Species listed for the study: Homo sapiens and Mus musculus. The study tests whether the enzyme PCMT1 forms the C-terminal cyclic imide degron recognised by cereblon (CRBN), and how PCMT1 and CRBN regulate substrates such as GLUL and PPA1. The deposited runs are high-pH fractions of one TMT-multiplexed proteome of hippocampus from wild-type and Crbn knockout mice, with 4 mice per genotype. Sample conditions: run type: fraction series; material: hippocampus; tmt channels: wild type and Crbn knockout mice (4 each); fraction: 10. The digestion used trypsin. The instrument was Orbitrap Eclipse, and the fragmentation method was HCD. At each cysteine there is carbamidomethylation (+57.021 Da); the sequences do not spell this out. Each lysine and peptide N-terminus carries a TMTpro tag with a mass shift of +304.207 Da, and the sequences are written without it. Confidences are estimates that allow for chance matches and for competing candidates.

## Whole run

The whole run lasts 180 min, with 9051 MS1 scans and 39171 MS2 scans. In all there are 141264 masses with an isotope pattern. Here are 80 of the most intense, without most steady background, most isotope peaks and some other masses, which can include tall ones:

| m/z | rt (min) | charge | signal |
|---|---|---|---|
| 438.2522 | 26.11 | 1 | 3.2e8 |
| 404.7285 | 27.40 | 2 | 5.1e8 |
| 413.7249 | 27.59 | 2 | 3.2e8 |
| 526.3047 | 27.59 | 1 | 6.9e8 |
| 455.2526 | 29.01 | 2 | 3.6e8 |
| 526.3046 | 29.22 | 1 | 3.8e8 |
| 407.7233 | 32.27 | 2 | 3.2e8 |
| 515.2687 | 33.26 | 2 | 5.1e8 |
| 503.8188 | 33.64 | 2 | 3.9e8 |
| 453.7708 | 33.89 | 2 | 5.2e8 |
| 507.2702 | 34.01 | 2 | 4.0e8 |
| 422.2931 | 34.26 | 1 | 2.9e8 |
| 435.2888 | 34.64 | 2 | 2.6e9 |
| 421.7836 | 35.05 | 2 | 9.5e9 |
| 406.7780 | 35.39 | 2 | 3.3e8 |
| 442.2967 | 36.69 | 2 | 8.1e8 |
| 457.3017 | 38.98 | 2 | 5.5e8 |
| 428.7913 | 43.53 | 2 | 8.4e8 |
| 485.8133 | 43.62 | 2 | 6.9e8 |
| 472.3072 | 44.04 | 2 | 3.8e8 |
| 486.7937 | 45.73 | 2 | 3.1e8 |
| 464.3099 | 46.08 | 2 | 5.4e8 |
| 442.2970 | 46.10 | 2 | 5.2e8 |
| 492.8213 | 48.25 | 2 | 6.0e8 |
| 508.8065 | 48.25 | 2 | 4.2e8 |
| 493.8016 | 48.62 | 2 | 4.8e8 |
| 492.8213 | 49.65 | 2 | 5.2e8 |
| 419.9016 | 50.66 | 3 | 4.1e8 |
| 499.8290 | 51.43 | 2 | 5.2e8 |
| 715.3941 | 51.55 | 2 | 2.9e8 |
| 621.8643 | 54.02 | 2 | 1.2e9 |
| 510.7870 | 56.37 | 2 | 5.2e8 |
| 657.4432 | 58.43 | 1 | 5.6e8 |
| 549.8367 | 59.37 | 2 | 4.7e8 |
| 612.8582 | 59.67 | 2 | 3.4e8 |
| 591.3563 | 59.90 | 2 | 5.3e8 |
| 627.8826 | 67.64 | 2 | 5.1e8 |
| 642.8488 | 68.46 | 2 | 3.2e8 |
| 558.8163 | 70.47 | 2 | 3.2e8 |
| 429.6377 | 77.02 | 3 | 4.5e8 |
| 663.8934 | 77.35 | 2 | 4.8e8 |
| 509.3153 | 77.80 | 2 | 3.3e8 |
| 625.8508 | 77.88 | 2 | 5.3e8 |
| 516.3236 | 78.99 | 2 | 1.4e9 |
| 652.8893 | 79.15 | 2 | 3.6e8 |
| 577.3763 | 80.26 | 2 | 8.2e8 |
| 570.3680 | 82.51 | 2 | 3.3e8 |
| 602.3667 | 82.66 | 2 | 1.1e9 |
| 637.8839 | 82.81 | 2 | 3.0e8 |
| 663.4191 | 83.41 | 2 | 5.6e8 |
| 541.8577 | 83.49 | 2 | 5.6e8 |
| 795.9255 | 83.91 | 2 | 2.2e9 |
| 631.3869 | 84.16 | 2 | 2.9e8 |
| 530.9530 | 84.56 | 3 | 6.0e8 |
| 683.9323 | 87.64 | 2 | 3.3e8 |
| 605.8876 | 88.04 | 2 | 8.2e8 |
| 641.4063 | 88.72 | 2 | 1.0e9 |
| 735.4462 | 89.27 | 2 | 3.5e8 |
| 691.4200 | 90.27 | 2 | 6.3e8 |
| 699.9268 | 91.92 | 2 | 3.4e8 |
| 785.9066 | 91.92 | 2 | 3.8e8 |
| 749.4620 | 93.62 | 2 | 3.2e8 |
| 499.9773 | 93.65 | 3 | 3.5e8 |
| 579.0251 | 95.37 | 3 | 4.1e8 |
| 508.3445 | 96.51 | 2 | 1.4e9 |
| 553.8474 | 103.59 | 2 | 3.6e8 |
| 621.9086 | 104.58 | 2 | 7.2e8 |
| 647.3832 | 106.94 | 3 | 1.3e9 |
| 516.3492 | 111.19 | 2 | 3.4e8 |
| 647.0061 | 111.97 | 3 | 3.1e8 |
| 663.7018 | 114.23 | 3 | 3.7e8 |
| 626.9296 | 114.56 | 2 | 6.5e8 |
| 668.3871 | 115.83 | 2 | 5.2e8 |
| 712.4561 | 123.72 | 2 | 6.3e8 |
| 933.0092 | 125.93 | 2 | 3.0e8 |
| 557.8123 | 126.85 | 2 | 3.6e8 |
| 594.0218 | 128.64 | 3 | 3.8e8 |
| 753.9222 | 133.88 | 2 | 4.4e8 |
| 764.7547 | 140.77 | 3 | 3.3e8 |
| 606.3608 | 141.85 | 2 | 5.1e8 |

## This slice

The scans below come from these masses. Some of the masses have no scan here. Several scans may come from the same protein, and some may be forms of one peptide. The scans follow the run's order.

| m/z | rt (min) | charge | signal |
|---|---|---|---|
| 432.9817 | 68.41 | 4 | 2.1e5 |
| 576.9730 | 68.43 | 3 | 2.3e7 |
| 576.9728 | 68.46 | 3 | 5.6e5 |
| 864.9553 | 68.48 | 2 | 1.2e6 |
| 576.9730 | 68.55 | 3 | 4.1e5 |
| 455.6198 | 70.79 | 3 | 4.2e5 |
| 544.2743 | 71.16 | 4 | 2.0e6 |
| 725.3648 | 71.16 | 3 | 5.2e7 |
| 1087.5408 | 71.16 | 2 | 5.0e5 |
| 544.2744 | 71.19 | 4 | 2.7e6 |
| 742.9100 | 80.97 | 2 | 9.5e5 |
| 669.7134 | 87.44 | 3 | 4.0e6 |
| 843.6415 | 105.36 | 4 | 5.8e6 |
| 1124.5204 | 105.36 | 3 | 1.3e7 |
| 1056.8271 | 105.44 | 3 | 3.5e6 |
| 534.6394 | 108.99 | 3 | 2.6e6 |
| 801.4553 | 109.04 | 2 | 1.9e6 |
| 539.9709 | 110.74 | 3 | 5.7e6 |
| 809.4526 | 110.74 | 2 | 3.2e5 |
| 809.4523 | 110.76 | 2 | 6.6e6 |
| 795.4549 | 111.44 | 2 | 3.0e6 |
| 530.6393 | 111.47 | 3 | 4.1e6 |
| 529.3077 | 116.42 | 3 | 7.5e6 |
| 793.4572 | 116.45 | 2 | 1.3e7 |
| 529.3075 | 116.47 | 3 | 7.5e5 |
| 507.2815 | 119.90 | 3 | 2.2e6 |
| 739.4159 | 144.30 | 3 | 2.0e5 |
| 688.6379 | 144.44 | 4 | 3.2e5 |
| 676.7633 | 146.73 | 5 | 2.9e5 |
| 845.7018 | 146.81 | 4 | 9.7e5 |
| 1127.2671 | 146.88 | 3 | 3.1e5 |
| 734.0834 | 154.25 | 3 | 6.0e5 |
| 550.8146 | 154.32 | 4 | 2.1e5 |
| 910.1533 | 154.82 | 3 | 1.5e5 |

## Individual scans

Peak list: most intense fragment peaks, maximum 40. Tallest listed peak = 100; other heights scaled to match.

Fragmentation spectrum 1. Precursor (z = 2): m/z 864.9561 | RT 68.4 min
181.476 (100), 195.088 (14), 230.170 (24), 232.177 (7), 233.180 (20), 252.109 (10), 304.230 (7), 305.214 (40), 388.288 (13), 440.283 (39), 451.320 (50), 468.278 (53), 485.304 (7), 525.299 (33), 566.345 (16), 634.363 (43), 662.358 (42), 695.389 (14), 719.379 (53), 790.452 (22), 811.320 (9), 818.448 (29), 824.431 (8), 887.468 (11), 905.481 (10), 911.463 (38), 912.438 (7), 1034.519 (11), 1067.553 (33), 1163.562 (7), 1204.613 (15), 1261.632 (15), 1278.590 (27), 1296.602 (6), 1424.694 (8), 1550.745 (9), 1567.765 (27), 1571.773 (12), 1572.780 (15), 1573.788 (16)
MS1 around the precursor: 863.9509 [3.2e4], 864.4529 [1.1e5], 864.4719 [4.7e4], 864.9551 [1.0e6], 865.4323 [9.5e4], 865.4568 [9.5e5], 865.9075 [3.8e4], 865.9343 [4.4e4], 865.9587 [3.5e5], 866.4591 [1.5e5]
ID: YGHGVSEEDK
ID confidence: 99%
Other contenders: none found
Peak annotations: internal-GH = 195.088, internal-GHG = 252.109, whole tag = 305.214, a1 = 440.283, y1 = 451.320, b1 = 468.278, b2 = 525.299, y2 = 566.345, a3 = 634.363, b3 = 662.358, y3 = 695.389, b4 = 719.379, a5 = 790.452, b5 = 818.448, y4 = 824.431, b6-H2O = 887.468, b6 = 905.481, y5 = 911.463, b7 = 1034.519, y7 = 1067.553, b8 = 1163.562, y8 = 1204.613, y9 = 1261.632, b9 = 1278.590

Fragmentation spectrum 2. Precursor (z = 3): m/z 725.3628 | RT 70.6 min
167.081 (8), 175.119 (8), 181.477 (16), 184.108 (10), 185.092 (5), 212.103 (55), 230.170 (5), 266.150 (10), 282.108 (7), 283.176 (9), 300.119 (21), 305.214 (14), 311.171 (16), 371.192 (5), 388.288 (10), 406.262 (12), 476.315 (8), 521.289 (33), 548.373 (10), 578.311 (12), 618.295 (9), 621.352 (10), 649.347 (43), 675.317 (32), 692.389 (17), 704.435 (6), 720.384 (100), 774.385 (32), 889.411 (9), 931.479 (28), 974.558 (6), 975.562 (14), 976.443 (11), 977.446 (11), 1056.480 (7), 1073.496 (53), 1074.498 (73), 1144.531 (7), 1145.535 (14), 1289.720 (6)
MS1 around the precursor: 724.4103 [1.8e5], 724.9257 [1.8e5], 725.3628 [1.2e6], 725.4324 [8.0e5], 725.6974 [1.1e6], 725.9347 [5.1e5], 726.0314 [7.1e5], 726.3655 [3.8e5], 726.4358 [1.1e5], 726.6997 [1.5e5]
ID: TDGAAPNVAPSDVGGGGGTNR
ID confidence: 99%
Other contenders: none found
Peak annotations: internal-PS-H2O = 167.081, y1 = 175.119, internal-PN-CO = 184.108, internal-PS = 185.092, internal-PN = 212.103, internal-PSD-H2O = 282.108, internal-PSD = 300.119, whole tag = 305.214, internal-PNV = 311.171, b1 = 406.262, b2 = 521.289, b3 = 578.311, y7 = 618.295, a4 = 621.352, b4 = 649.347, y8 = 675.317, a5 = 692.389, b5 = 720.384, y9 = 774.385, y10 = 889.411, b7 = 931.479, y11 = 976.443, y11 isotope = 977.446, y12 = 1073.496, y13 = 1144.531

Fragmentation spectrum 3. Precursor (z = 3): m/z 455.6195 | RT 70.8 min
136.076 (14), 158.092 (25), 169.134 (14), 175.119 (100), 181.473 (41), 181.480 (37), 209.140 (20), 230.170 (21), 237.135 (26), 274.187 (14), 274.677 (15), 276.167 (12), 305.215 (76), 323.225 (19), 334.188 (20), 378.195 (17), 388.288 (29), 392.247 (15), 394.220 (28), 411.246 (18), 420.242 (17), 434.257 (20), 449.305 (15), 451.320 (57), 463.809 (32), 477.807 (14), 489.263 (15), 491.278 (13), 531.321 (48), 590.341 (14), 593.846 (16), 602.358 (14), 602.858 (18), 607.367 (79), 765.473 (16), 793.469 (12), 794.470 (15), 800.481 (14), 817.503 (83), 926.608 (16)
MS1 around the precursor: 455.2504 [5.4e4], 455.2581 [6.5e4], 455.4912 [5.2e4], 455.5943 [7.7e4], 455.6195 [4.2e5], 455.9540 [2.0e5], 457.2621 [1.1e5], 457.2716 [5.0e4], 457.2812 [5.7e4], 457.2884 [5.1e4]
ID: SRPLPVHVR
ID confidence: 99%
Other contenders: none found
Peak annotations: y1-NH3 = 158.092, y1 = 175.119, internal-VH-CO = 209.140, internal-VH = 237.135, y2 = 274.187, b2++ = 274.677, whole tag = 305.215, internal-PVH = 334.188, b1 = 392.247, y3-NH3 = 394.220, y3 = 411.246, b6++ = 477.807, b2-NH3 = 531.321, y5-NH3 = 590.341, y5 = 607.367, y7-NH3 = 800.481, y7 = 817.503

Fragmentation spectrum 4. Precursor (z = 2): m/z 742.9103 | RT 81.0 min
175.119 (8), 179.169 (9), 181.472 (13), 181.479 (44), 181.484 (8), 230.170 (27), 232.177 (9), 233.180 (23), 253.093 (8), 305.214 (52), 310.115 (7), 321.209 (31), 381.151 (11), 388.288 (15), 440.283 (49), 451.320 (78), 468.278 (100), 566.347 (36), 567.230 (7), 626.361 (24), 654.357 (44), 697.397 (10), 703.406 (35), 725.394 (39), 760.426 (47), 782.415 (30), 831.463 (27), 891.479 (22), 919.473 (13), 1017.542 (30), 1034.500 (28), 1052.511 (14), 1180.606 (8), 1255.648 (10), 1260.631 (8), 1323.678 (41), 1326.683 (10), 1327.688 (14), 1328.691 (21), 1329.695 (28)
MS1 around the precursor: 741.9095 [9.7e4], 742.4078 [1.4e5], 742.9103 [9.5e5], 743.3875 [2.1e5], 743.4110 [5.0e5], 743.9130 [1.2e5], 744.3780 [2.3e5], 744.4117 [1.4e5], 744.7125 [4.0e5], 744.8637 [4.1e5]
ID: YWAGHDK
ID confidence: 99%
Other contenders: none found
Peak annotations: internal-HD = 253.093, whole tag = 305.214, internal-GHD = 310.115, internal-AGHD = 381.151, a1 = 440.283, y1 = 451.320, b1 = 468.278, y2 = 566.347, a2 = 626.361, b2 = 654.357, a3 = 697.397, y3 = 703.406, b3 = 725.394, y4 = 760.426, b4 = 782.415, y5 = 831.463, a5 = 891.479, b5 = 919.473, y6 = 1017.542, b6 = 1034.500

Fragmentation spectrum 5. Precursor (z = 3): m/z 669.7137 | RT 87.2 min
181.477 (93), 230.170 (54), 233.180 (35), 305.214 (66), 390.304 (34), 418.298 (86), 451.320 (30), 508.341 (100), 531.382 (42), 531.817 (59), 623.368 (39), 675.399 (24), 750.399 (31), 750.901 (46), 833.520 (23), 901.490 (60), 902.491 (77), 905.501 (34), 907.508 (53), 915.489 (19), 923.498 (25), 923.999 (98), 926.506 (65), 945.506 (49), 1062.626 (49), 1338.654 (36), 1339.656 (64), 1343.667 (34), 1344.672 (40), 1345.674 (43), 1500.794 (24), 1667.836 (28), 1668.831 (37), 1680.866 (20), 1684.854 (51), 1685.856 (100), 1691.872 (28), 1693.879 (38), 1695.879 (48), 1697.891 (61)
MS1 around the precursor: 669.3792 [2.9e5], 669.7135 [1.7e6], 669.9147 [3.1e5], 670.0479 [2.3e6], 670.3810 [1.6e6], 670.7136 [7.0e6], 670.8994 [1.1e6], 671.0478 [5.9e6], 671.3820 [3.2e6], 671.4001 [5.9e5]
ID: ILYRPDGQHDGK
ID confidence: 99%
Other contenders: none found
Peak annotations: whole tag = 305.214, a1 = 390.304, b1 = 418.298, y1 = 451.320, y2 = 508.341, b2 = 531.382, b6++ = 531.817, y3 = 623.368, b10++ = 750.399, b10++ isotope = 750.901, b4-NH3 = 833.520, y6 = 945.506, b6 = 1062.626

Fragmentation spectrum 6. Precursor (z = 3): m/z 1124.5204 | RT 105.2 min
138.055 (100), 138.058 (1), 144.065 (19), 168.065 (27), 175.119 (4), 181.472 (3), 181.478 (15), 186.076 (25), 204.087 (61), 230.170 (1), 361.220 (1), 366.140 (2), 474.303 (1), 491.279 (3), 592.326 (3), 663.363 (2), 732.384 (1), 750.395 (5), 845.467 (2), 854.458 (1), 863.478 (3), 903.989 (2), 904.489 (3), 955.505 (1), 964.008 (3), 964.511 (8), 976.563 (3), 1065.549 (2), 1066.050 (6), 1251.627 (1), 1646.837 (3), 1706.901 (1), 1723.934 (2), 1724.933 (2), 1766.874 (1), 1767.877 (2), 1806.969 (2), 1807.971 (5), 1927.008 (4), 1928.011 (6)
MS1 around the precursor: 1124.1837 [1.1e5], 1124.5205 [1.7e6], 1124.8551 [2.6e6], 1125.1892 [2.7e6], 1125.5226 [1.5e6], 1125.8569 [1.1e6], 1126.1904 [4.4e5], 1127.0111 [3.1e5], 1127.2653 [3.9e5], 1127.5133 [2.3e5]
ID: GETASLLCNISVR plus an N-glycan near 1648 Da; its composition is open
ID confidence: 90%
Other contenders: none found
Peak annotations: oxonium HexNAc fragment = 138.055, oxonium HexNAc fragment = 144.065, oxonium HexNAc-2H2O = 168.065, y1 = 175.119, oxonium HexNAc-H2O = 186.076, oxonium HexNAc = 204.087, y3 = 361.220, oxonium HexHexNAc = 366.140, y4 = 474.303, b2 = 491.279, b3 = 592.326, b4 = 663.363, b5-H2O = 732.384, b5 = 750.395, b6-H2O = 845.467, b6 = 863.478, Y1++ = 964.008, b7 = 976.563, Y2++ = 1065.549, Y0 = 1723.934, Y0 isotope = 1724.933, Y1 = 1927.008, Y1 isotope = 1928.011

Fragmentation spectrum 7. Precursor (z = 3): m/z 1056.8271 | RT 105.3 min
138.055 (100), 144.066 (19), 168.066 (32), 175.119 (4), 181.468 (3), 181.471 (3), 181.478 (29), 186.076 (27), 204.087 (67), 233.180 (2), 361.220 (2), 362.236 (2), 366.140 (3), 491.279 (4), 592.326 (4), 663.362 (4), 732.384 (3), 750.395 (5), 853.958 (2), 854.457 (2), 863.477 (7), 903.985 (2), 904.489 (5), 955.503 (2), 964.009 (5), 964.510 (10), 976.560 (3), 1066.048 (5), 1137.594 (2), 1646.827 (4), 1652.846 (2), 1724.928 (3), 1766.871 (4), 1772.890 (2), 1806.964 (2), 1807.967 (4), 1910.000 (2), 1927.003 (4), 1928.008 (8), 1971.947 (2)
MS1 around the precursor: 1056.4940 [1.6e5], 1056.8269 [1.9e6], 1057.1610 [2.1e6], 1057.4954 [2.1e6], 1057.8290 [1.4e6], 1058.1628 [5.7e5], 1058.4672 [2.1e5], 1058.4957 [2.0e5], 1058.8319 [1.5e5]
ID: not identified

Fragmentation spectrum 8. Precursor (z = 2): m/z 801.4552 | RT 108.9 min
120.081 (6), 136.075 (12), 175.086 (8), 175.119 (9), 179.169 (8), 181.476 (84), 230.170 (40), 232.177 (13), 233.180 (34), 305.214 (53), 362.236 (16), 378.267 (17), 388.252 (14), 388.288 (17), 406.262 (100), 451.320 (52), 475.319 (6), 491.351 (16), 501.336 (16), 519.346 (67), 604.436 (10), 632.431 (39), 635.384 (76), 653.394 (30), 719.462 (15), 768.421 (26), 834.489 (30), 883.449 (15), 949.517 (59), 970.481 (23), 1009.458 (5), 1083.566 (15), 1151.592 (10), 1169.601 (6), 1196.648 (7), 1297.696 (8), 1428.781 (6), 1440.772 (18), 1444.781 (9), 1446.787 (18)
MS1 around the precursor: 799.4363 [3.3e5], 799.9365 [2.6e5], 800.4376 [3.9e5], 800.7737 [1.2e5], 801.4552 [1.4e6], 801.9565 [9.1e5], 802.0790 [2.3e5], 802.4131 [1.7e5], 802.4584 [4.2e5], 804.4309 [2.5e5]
ID: TILSDDW[+15.9949]K
ID confidence: 90%
Other contenders: none found
Peak annotations: whole tag = 305.214, a1 = 378.267, b1 = 406.262, y1 = 451.320, a2 = 491.351, b2-H2O = 501.336, b2 = 519.346, a3 = 604.436, b3 = 632.431, y2-H2O = 635.384, y2 = 653.394, b4 = 719.462, y3 = 768.421, b5 = 834.489, y4 = 883.449, b6 = 949.517, y5 = 970.481, y6 = 1083.566, b7 = 1151.592, y7 = 1196.648

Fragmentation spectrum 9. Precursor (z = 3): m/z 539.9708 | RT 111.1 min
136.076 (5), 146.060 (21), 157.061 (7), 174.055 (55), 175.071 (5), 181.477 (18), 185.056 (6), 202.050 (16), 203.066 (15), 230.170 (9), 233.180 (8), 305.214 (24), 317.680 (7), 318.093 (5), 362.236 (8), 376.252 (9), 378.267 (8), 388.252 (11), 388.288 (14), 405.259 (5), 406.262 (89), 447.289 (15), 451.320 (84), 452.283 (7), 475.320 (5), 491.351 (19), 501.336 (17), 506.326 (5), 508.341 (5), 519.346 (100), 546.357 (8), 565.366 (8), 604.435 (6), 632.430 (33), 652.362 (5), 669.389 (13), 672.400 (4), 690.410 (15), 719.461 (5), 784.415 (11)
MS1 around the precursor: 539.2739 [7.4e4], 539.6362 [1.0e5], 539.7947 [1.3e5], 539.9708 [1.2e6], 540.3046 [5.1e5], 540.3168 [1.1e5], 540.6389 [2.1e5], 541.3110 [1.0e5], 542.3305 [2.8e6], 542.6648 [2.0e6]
Relative to scan 8, the neutral mass is about 15.99 Da heavier. Shared peaks include that scan's b1, b2, b3, b4 and y1. Shifted by that mass: scan 8's y2 to 669.389, y3 to 784.415.
ID: TILSDDW[+31.9898]K
ID confidence: 90%
Other contenders: none found
Peak annotations: internal-SD-CO = 175.071, internal-SD-H2O = 185.056, internal-SD = 203.066, whole tag = 305.214, internal-SDD = 318.093, a1 = 378.267, b1 = 406.262, y1 = 451.320, a2 = 491.351, b2-H2O = 501.336, b2 = 519.346, a3 = 604.435, b3 = 632.430, y2-NH3 = 652.362, y2 = 669.389, b4 = 719.461, y3 = 784.415

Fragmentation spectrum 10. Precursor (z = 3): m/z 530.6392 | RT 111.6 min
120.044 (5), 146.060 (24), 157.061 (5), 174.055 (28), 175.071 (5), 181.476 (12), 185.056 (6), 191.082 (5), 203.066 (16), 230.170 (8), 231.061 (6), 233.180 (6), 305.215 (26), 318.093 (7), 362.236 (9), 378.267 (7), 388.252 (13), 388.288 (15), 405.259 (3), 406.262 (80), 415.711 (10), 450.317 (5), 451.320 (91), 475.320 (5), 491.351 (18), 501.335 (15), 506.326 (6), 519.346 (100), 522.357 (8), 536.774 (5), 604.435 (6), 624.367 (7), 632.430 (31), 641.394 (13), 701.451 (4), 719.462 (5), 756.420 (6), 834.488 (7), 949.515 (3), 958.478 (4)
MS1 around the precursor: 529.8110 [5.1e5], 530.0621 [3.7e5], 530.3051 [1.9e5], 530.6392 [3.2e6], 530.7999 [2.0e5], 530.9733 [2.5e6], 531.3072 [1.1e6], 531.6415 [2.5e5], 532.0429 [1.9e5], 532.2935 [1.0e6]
Against scan 8, the neutral mass is about 12.00 Da lighter. Recurring here: that scan's b1, b2, b3, b4, b5, b6 and y1. Shifted by that mass: that scan's y2 to 641.394, y3 to 756.420, y5 to 958.478.
ID: TILSDDW[+3.9949]K
ID confidence: 90%
Other contenders: none found
Peak annotations: internal-SD-CO = 175.071, internal-SD-H2O = 185.056, internal-SD = 203.066, internal-DD = 231.061, whole tag = 305.215, internal-SDD = 318.093, a1 = 378.267, b1 = 406.262, y1 = 451.320, a2 = 491.351, b2-H2O = 501.335, b2 = 519.346, a3 = 604.435, y2-NH3 = 624.367, b3 = 632.430, y2 = 641.394, b4-H2O = 701.451, b4 = 719.462, y3 = 756.420, b5 = 834.488, b6 = 949.515, y5 = 958.478

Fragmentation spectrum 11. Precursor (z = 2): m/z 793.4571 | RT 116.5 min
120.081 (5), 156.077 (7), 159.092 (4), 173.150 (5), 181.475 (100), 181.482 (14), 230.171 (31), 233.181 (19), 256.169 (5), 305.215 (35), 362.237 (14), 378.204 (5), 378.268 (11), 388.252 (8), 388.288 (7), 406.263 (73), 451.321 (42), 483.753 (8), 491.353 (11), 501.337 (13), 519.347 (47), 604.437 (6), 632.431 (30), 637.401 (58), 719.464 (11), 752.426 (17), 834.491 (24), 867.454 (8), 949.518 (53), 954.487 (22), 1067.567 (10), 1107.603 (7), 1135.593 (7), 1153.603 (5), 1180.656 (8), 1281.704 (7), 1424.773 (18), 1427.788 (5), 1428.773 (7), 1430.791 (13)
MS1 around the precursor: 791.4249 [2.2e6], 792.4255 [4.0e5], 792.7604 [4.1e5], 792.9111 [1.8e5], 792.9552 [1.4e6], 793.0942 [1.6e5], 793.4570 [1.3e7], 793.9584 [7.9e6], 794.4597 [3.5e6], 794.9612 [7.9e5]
Compared with scan 10, the neutral mass is about 4.00 Da lighter. Recurring here: that scan's b1, b2, b3, b4, b5, b6 and y1. Moved by the same mass: that scan's y2 to 637.401, y3 to 752.426, y5 to 954.487.
ID: TILSDDWK
ID confidence: 99%
Other contenders: none found
Peak annotations: imm(W) = 159.092, whole tag = 305.215, a1 = 378.268, b1 = 406.263, y1 = 451.321, a2 = 491.353, b2-H2O = 501.337, b2 = 519.347, a3 = 604.437, b3 = 632.431, y2 = 637.401, b4 = 719.464, y3 = 752.426, b5 = 834.491, y4 = 867.454, b6 = 949.518, y5 = 954.487, y6 = 1067.567, a7 = 1107.603, b7 = 1135.593, y7 = 1180.656

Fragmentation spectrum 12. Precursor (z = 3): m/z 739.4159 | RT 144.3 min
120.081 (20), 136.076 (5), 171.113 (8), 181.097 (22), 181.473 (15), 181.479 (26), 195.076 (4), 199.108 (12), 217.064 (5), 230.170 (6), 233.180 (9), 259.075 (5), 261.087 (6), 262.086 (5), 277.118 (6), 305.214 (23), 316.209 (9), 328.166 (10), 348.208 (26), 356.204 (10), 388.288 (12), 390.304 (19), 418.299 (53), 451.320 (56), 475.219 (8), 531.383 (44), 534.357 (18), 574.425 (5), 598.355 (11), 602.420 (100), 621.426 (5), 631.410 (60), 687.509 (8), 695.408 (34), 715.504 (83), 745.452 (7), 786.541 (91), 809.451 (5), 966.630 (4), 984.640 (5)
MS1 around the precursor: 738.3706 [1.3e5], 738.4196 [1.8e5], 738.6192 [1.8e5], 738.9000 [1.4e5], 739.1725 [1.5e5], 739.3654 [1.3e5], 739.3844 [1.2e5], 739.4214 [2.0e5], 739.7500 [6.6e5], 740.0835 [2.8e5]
ID: ILALAPTFEM[+15.9949]NPM[+15.9949]K
ID confidence: 99%
Other contenders: none found
Peak annotations: imm(F) = 120.081, internal-PT-CO = 171.113, internal-PT-H2O = 181.097, internal-PT = 199.108, internal-M[+15.9949]N = 262.086, internal-FE = 277.118, whole tag = 305.214, y3-CH4SO++ = 316.209, y3++ = 348.208, a1 = 390.304, b1 = 418.299, y1 = 451.320, internal-PTFE = 475.219, b2 = 531.383, y2-CH4SO = 534.357, a3 = 574.425, y2 = 598.355, b3 = 602.420, y3-CH4SO = 631.410, a4 = 687.509, y3 = 695.408, b4 = 715.504, y4-CH4SO = 745.452, b5 = 786.541, y4 = 809.451, b7-H2O = 966.630, b7 = 984.640

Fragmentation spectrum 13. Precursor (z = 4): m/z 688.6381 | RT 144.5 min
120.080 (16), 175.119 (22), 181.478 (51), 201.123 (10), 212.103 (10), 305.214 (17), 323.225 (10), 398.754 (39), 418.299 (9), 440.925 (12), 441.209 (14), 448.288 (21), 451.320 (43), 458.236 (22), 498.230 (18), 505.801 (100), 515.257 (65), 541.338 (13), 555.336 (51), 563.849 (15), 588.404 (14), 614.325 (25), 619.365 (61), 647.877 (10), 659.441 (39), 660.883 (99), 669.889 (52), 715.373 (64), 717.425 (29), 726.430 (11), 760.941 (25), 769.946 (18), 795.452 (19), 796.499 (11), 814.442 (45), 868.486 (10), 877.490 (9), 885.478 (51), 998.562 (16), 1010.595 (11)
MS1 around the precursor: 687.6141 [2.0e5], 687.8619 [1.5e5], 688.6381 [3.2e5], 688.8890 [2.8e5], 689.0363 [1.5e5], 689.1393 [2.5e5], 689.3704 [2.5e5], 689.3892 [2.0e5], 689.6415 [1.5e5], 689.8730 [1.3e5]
ID: AVLAHVDVQTLSSQLAVTVGPGER
ID confidence: 99%
Other contenders: none found
Peak annotations: y1 = 175.119, internal-LS = 201.123, internal-GPG = 212.103, whole tag = 305.214, b5++ = 398.754, y4-NH3 = 441.209, b6++ = 448.288, y4 = 458.236, y5-NH3 = 498.230, b7++ = 505.801, y5 = 515.257, b8++ = 555.336, b3 = 588.404, y6 = 614.325, b9++ = 619.365, b4 = 659.441, b10-H2O++ = 660.883, b10++ = 669.889, y7 = 715.373, b11-H2O++ = 717.425, b11++ = 726.430, b12-H2O++ = 760.941, b12++ = 769.946, b5 = 796.499, y8 = 814.442, b14-H2O++ = 868.486, b14++ = 877.490, y9 = 885.478, y10 = 998.562, b7 = 1010.595

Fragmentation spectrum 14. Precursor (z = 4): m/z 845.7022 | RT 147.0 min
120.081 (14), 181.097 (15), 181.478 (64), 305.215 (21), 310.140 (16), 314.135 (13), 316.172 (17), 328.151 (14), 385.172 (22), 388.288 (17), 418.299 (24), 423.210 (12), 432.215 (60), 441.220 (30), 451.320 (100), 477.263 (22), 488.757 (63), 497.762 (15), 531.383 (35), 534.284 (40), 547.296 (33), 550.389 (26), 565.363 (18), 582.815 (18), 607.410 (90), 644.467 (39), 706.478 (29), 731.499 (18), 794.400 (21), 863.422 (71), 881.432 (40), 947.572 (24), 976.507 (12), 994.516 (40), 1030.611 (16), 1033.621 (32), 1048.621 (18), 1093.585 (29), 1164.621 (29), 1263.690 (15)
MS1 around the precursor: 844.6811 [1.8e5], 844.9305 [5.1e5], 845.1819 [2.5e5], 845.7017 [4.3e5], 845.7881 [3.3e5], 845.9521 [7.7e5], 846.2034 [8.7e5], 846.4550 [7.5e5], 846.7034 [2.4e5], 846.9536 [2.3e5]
ID: GDGPYSLVAVINSAQDAPSEAPTEVGVK
ID confidence: 90%
Other contenders: none found
Peak annotations: whole tag = 305.215, internal-PTE-H2O = 310.140, internal-PSE = 314.135, internal-PTE = 328.151, internal-APSE = 385.172, y1 = 451.320, b2 = 477.263, b3 = 534.284, y2 = 550.389, y3 = 607.410, y4 = 706.478, b5 = 794.400, b6-H2O = 863.422, b6 = 881.432, b7-H2O = 976.507, b7 = 994.516, y7 = 1033.621, b8 = 1093.585, b9 = 1164.621, b10 = 1263.690

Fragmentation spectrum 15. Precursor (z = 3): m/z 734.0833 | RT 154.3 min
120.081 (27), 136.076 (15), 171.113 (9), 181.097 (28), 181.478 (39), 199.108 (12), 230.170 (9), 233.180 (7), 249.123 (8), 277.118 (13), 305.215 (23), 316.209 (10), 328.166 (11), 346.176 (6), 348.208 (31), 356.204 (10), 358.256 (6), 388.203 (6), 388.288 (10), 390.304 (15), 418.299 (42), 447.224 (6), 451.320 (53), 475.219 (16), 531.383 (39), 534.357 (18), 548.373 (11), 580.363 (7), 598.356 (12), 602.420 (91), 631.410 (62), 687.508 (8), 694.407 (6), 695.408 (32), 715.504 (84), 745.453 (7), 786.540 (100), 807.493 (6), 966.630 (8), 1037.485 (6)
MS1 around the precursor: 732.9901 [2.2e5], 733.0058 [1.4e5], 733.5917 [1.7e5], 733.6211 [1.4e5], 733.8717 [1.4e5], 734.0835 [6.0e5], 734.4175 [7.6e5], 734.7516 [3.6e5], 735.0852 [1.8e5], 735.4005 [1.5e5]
Against scan 12, the neutral mass is about 16.00 Da lighter. Shared peaks include that scan's b2, b3, b4, b5, y1, y2, y3 and y3++.
ID: ILALAPTFEMNPM[+15.9949]K
ID confidence: 99%
Other contenders: none found
Peak annotations: imm(F) = 120.081, internal-PT-CO = 171.113, internal-PT-H2O = 181.097, internal-PT = 199.108, internal-TF = 249.123, internal-FE = 277.118, whole tag = 305.215, y3-CH4SO++ = 316.209, internal-PTF-H2O = 328.166, internal-PTF = 346.176, y3++ = 348.208, a1 = 390.304, b1 = 418.299, y1 = 451.320, internal-PTFE = 475.219, b2 = 531.383, y2-CH4SO = 534.357, y2 = 598.356, b3 = 602.420, y3-CH4SO = 631.410, a4 = 687.508, y3 = 695.408, b4 = 715.504, y4-CH4SO = 745.453, b5 = 786.540, b7-H2O = 966.630

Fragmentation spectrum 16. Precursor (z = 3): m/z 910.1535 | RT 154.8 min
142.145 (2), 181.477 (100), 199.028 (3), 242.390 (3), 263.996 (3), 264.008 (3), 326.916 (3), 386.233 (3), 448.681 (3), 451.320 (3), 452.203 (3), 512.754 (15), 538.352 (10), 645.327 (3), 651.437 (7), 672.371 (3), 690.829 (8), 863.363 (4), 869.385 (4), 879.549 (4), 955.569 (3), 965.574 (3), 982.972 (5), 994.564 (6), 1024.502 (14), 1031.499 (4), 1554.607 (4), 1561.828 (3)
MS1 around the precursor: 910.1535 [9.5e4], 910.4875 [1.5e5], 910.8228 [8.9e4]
ID: FGRDEDPVCLQLDDILSK
ID confidence: 90%
Other contenders: none found
Peak annotations: y1 = 451.320, b6++ = 512.754, y2 = 538.352, y3 = 651.437, b9++ = 690.829, y5 = 879.549, b14++ = 982.972, b6 = 1024.502

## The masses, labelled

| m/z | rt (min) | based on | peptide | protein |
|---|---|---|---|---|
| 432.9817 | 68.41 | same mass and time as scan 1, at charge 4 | YGHGVSEEDK | Cntn1 |
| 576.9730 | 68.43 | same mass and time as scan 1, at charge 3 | YGHGVSEEDK | Cntn1 |
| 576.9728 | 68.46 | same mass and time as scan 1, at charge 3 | YGHGVSEEDK | Cntn1 |
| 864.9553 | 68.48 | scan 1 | YGHGVSEEDK | Cntn1 |
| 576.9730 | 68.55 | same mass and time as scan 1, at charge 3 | YGHGVSEEDK | Cntn1 |
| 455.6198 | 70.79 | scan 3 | SRPLPVHVR | Igsf8 |
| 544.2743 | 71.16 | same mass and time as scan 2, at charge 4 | TDGAAPNVAPSDVGGGGGTNR | Cntn1 |
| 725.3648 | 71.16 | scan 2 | TDGAAPNVAPSDVGGGGGTNR | Cntn1 |
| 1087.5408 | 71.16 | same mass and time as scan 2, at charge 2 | TDGAAPNVAPSDVGGGGGTNR | Cntn1 |
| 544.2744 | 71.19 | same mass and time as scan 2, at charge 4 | TDGAAPNVAPSDVGGGGGTNR | Cntn1 |
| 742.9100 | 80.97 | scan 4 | YWAGHDK | Cntn1 |
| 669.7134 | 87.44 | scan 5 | ILYRPDGQHDGK | Cntn1 |
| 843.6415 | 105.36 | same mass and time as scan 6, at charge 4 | GETASLLCNISVR plus an N-glycan near 1648 Da; its composition is open | Igsf8 |
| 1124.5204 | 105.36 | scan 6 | GETASLLCNISVR with an N-glycan of about 1648 Da, composition not settled | Igsf8 |
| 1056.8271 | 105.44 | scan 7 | not assigned | - |
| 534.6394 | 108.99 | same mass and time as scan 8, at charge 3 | TILSDDW[+15.9949]K | Cntn1 |
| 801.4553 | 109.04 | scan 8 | TILSDDW[+15.9949]K | Cntn1 |
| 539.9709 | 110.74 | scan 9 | TILSDDW[+31.9898]K | Cntn1 |
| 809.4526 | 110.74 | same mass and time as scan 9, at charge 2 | TILSDDW[+31.9898]K | Cntn1 |
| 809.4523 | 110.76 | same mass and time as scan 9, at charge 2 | TILSDDW[+31.9898]K | Cntn1 |
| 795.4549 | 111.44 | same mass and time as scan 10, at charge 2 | TILSDDW[+3.9949]K | Cntn1 |
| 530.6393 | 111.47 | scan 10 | TILSDDW[+3.9949]K | Cntn1 |
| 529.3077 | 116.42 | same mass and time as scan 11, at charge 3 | TILSDDWK | Cntn1 |
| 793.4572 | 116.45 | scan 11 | TILSDDWK | Cntn1 |
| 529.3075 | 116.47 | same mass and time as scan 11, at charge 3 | TILSDDWK | Cntn1 |
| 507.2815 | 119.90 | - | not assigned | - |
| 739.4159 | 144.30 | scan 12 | ILALAPTFEM[+15.9949]NPM[+15.9949]K | Cntn1 |
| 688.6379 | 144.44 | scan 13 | AVLAHVDVQTLSSQLAVTVGPGER | Igsf8 |
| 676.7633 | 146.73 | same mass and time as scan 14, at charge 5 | GDGPYSLVAVINSAQDAPSEAPTEVGVK | Cntn1 |
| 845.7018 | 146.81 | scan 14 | GDGPYSLVAVINSAQDAPSEAPTEVGVK | Cntn1 |
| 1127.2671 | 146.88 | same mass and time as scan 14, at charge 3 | GDGPYSLVAVINSAQDAPSEAPTEVGVK | Cntn1 |
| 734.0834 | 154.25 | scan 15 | ILALAPTFEMNPM[+15.9949]K | Cntn1 |
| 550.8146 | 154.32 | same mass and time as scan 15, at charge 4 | ILALAPTFEMNPM[+15.9949]K | Cntn1 |
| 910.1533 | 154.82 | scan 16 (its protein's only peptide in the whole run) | FGRDEDPVCLQLDDILSK | Txnl4b (rests on one peptide) |

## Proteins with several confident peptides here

- Scans 1, 2, 4, 5, 8, 9, 10, 11, 12, 14 and 15: 7 peptides of Contactin-1 (Cntn1, P12960). These scans cover residues 28-37, 408-421, 645-652, 703-723, 793-820, 846-852 and 944-955 of its 1020 residues.
- Scans 3, 6 and 13: 3 peptides of Immunoglobulin superfamily member 8 (Igsf8, Q8R366). These scans cover residues 289-312, 425-433 and 453-465 of its 611 residues.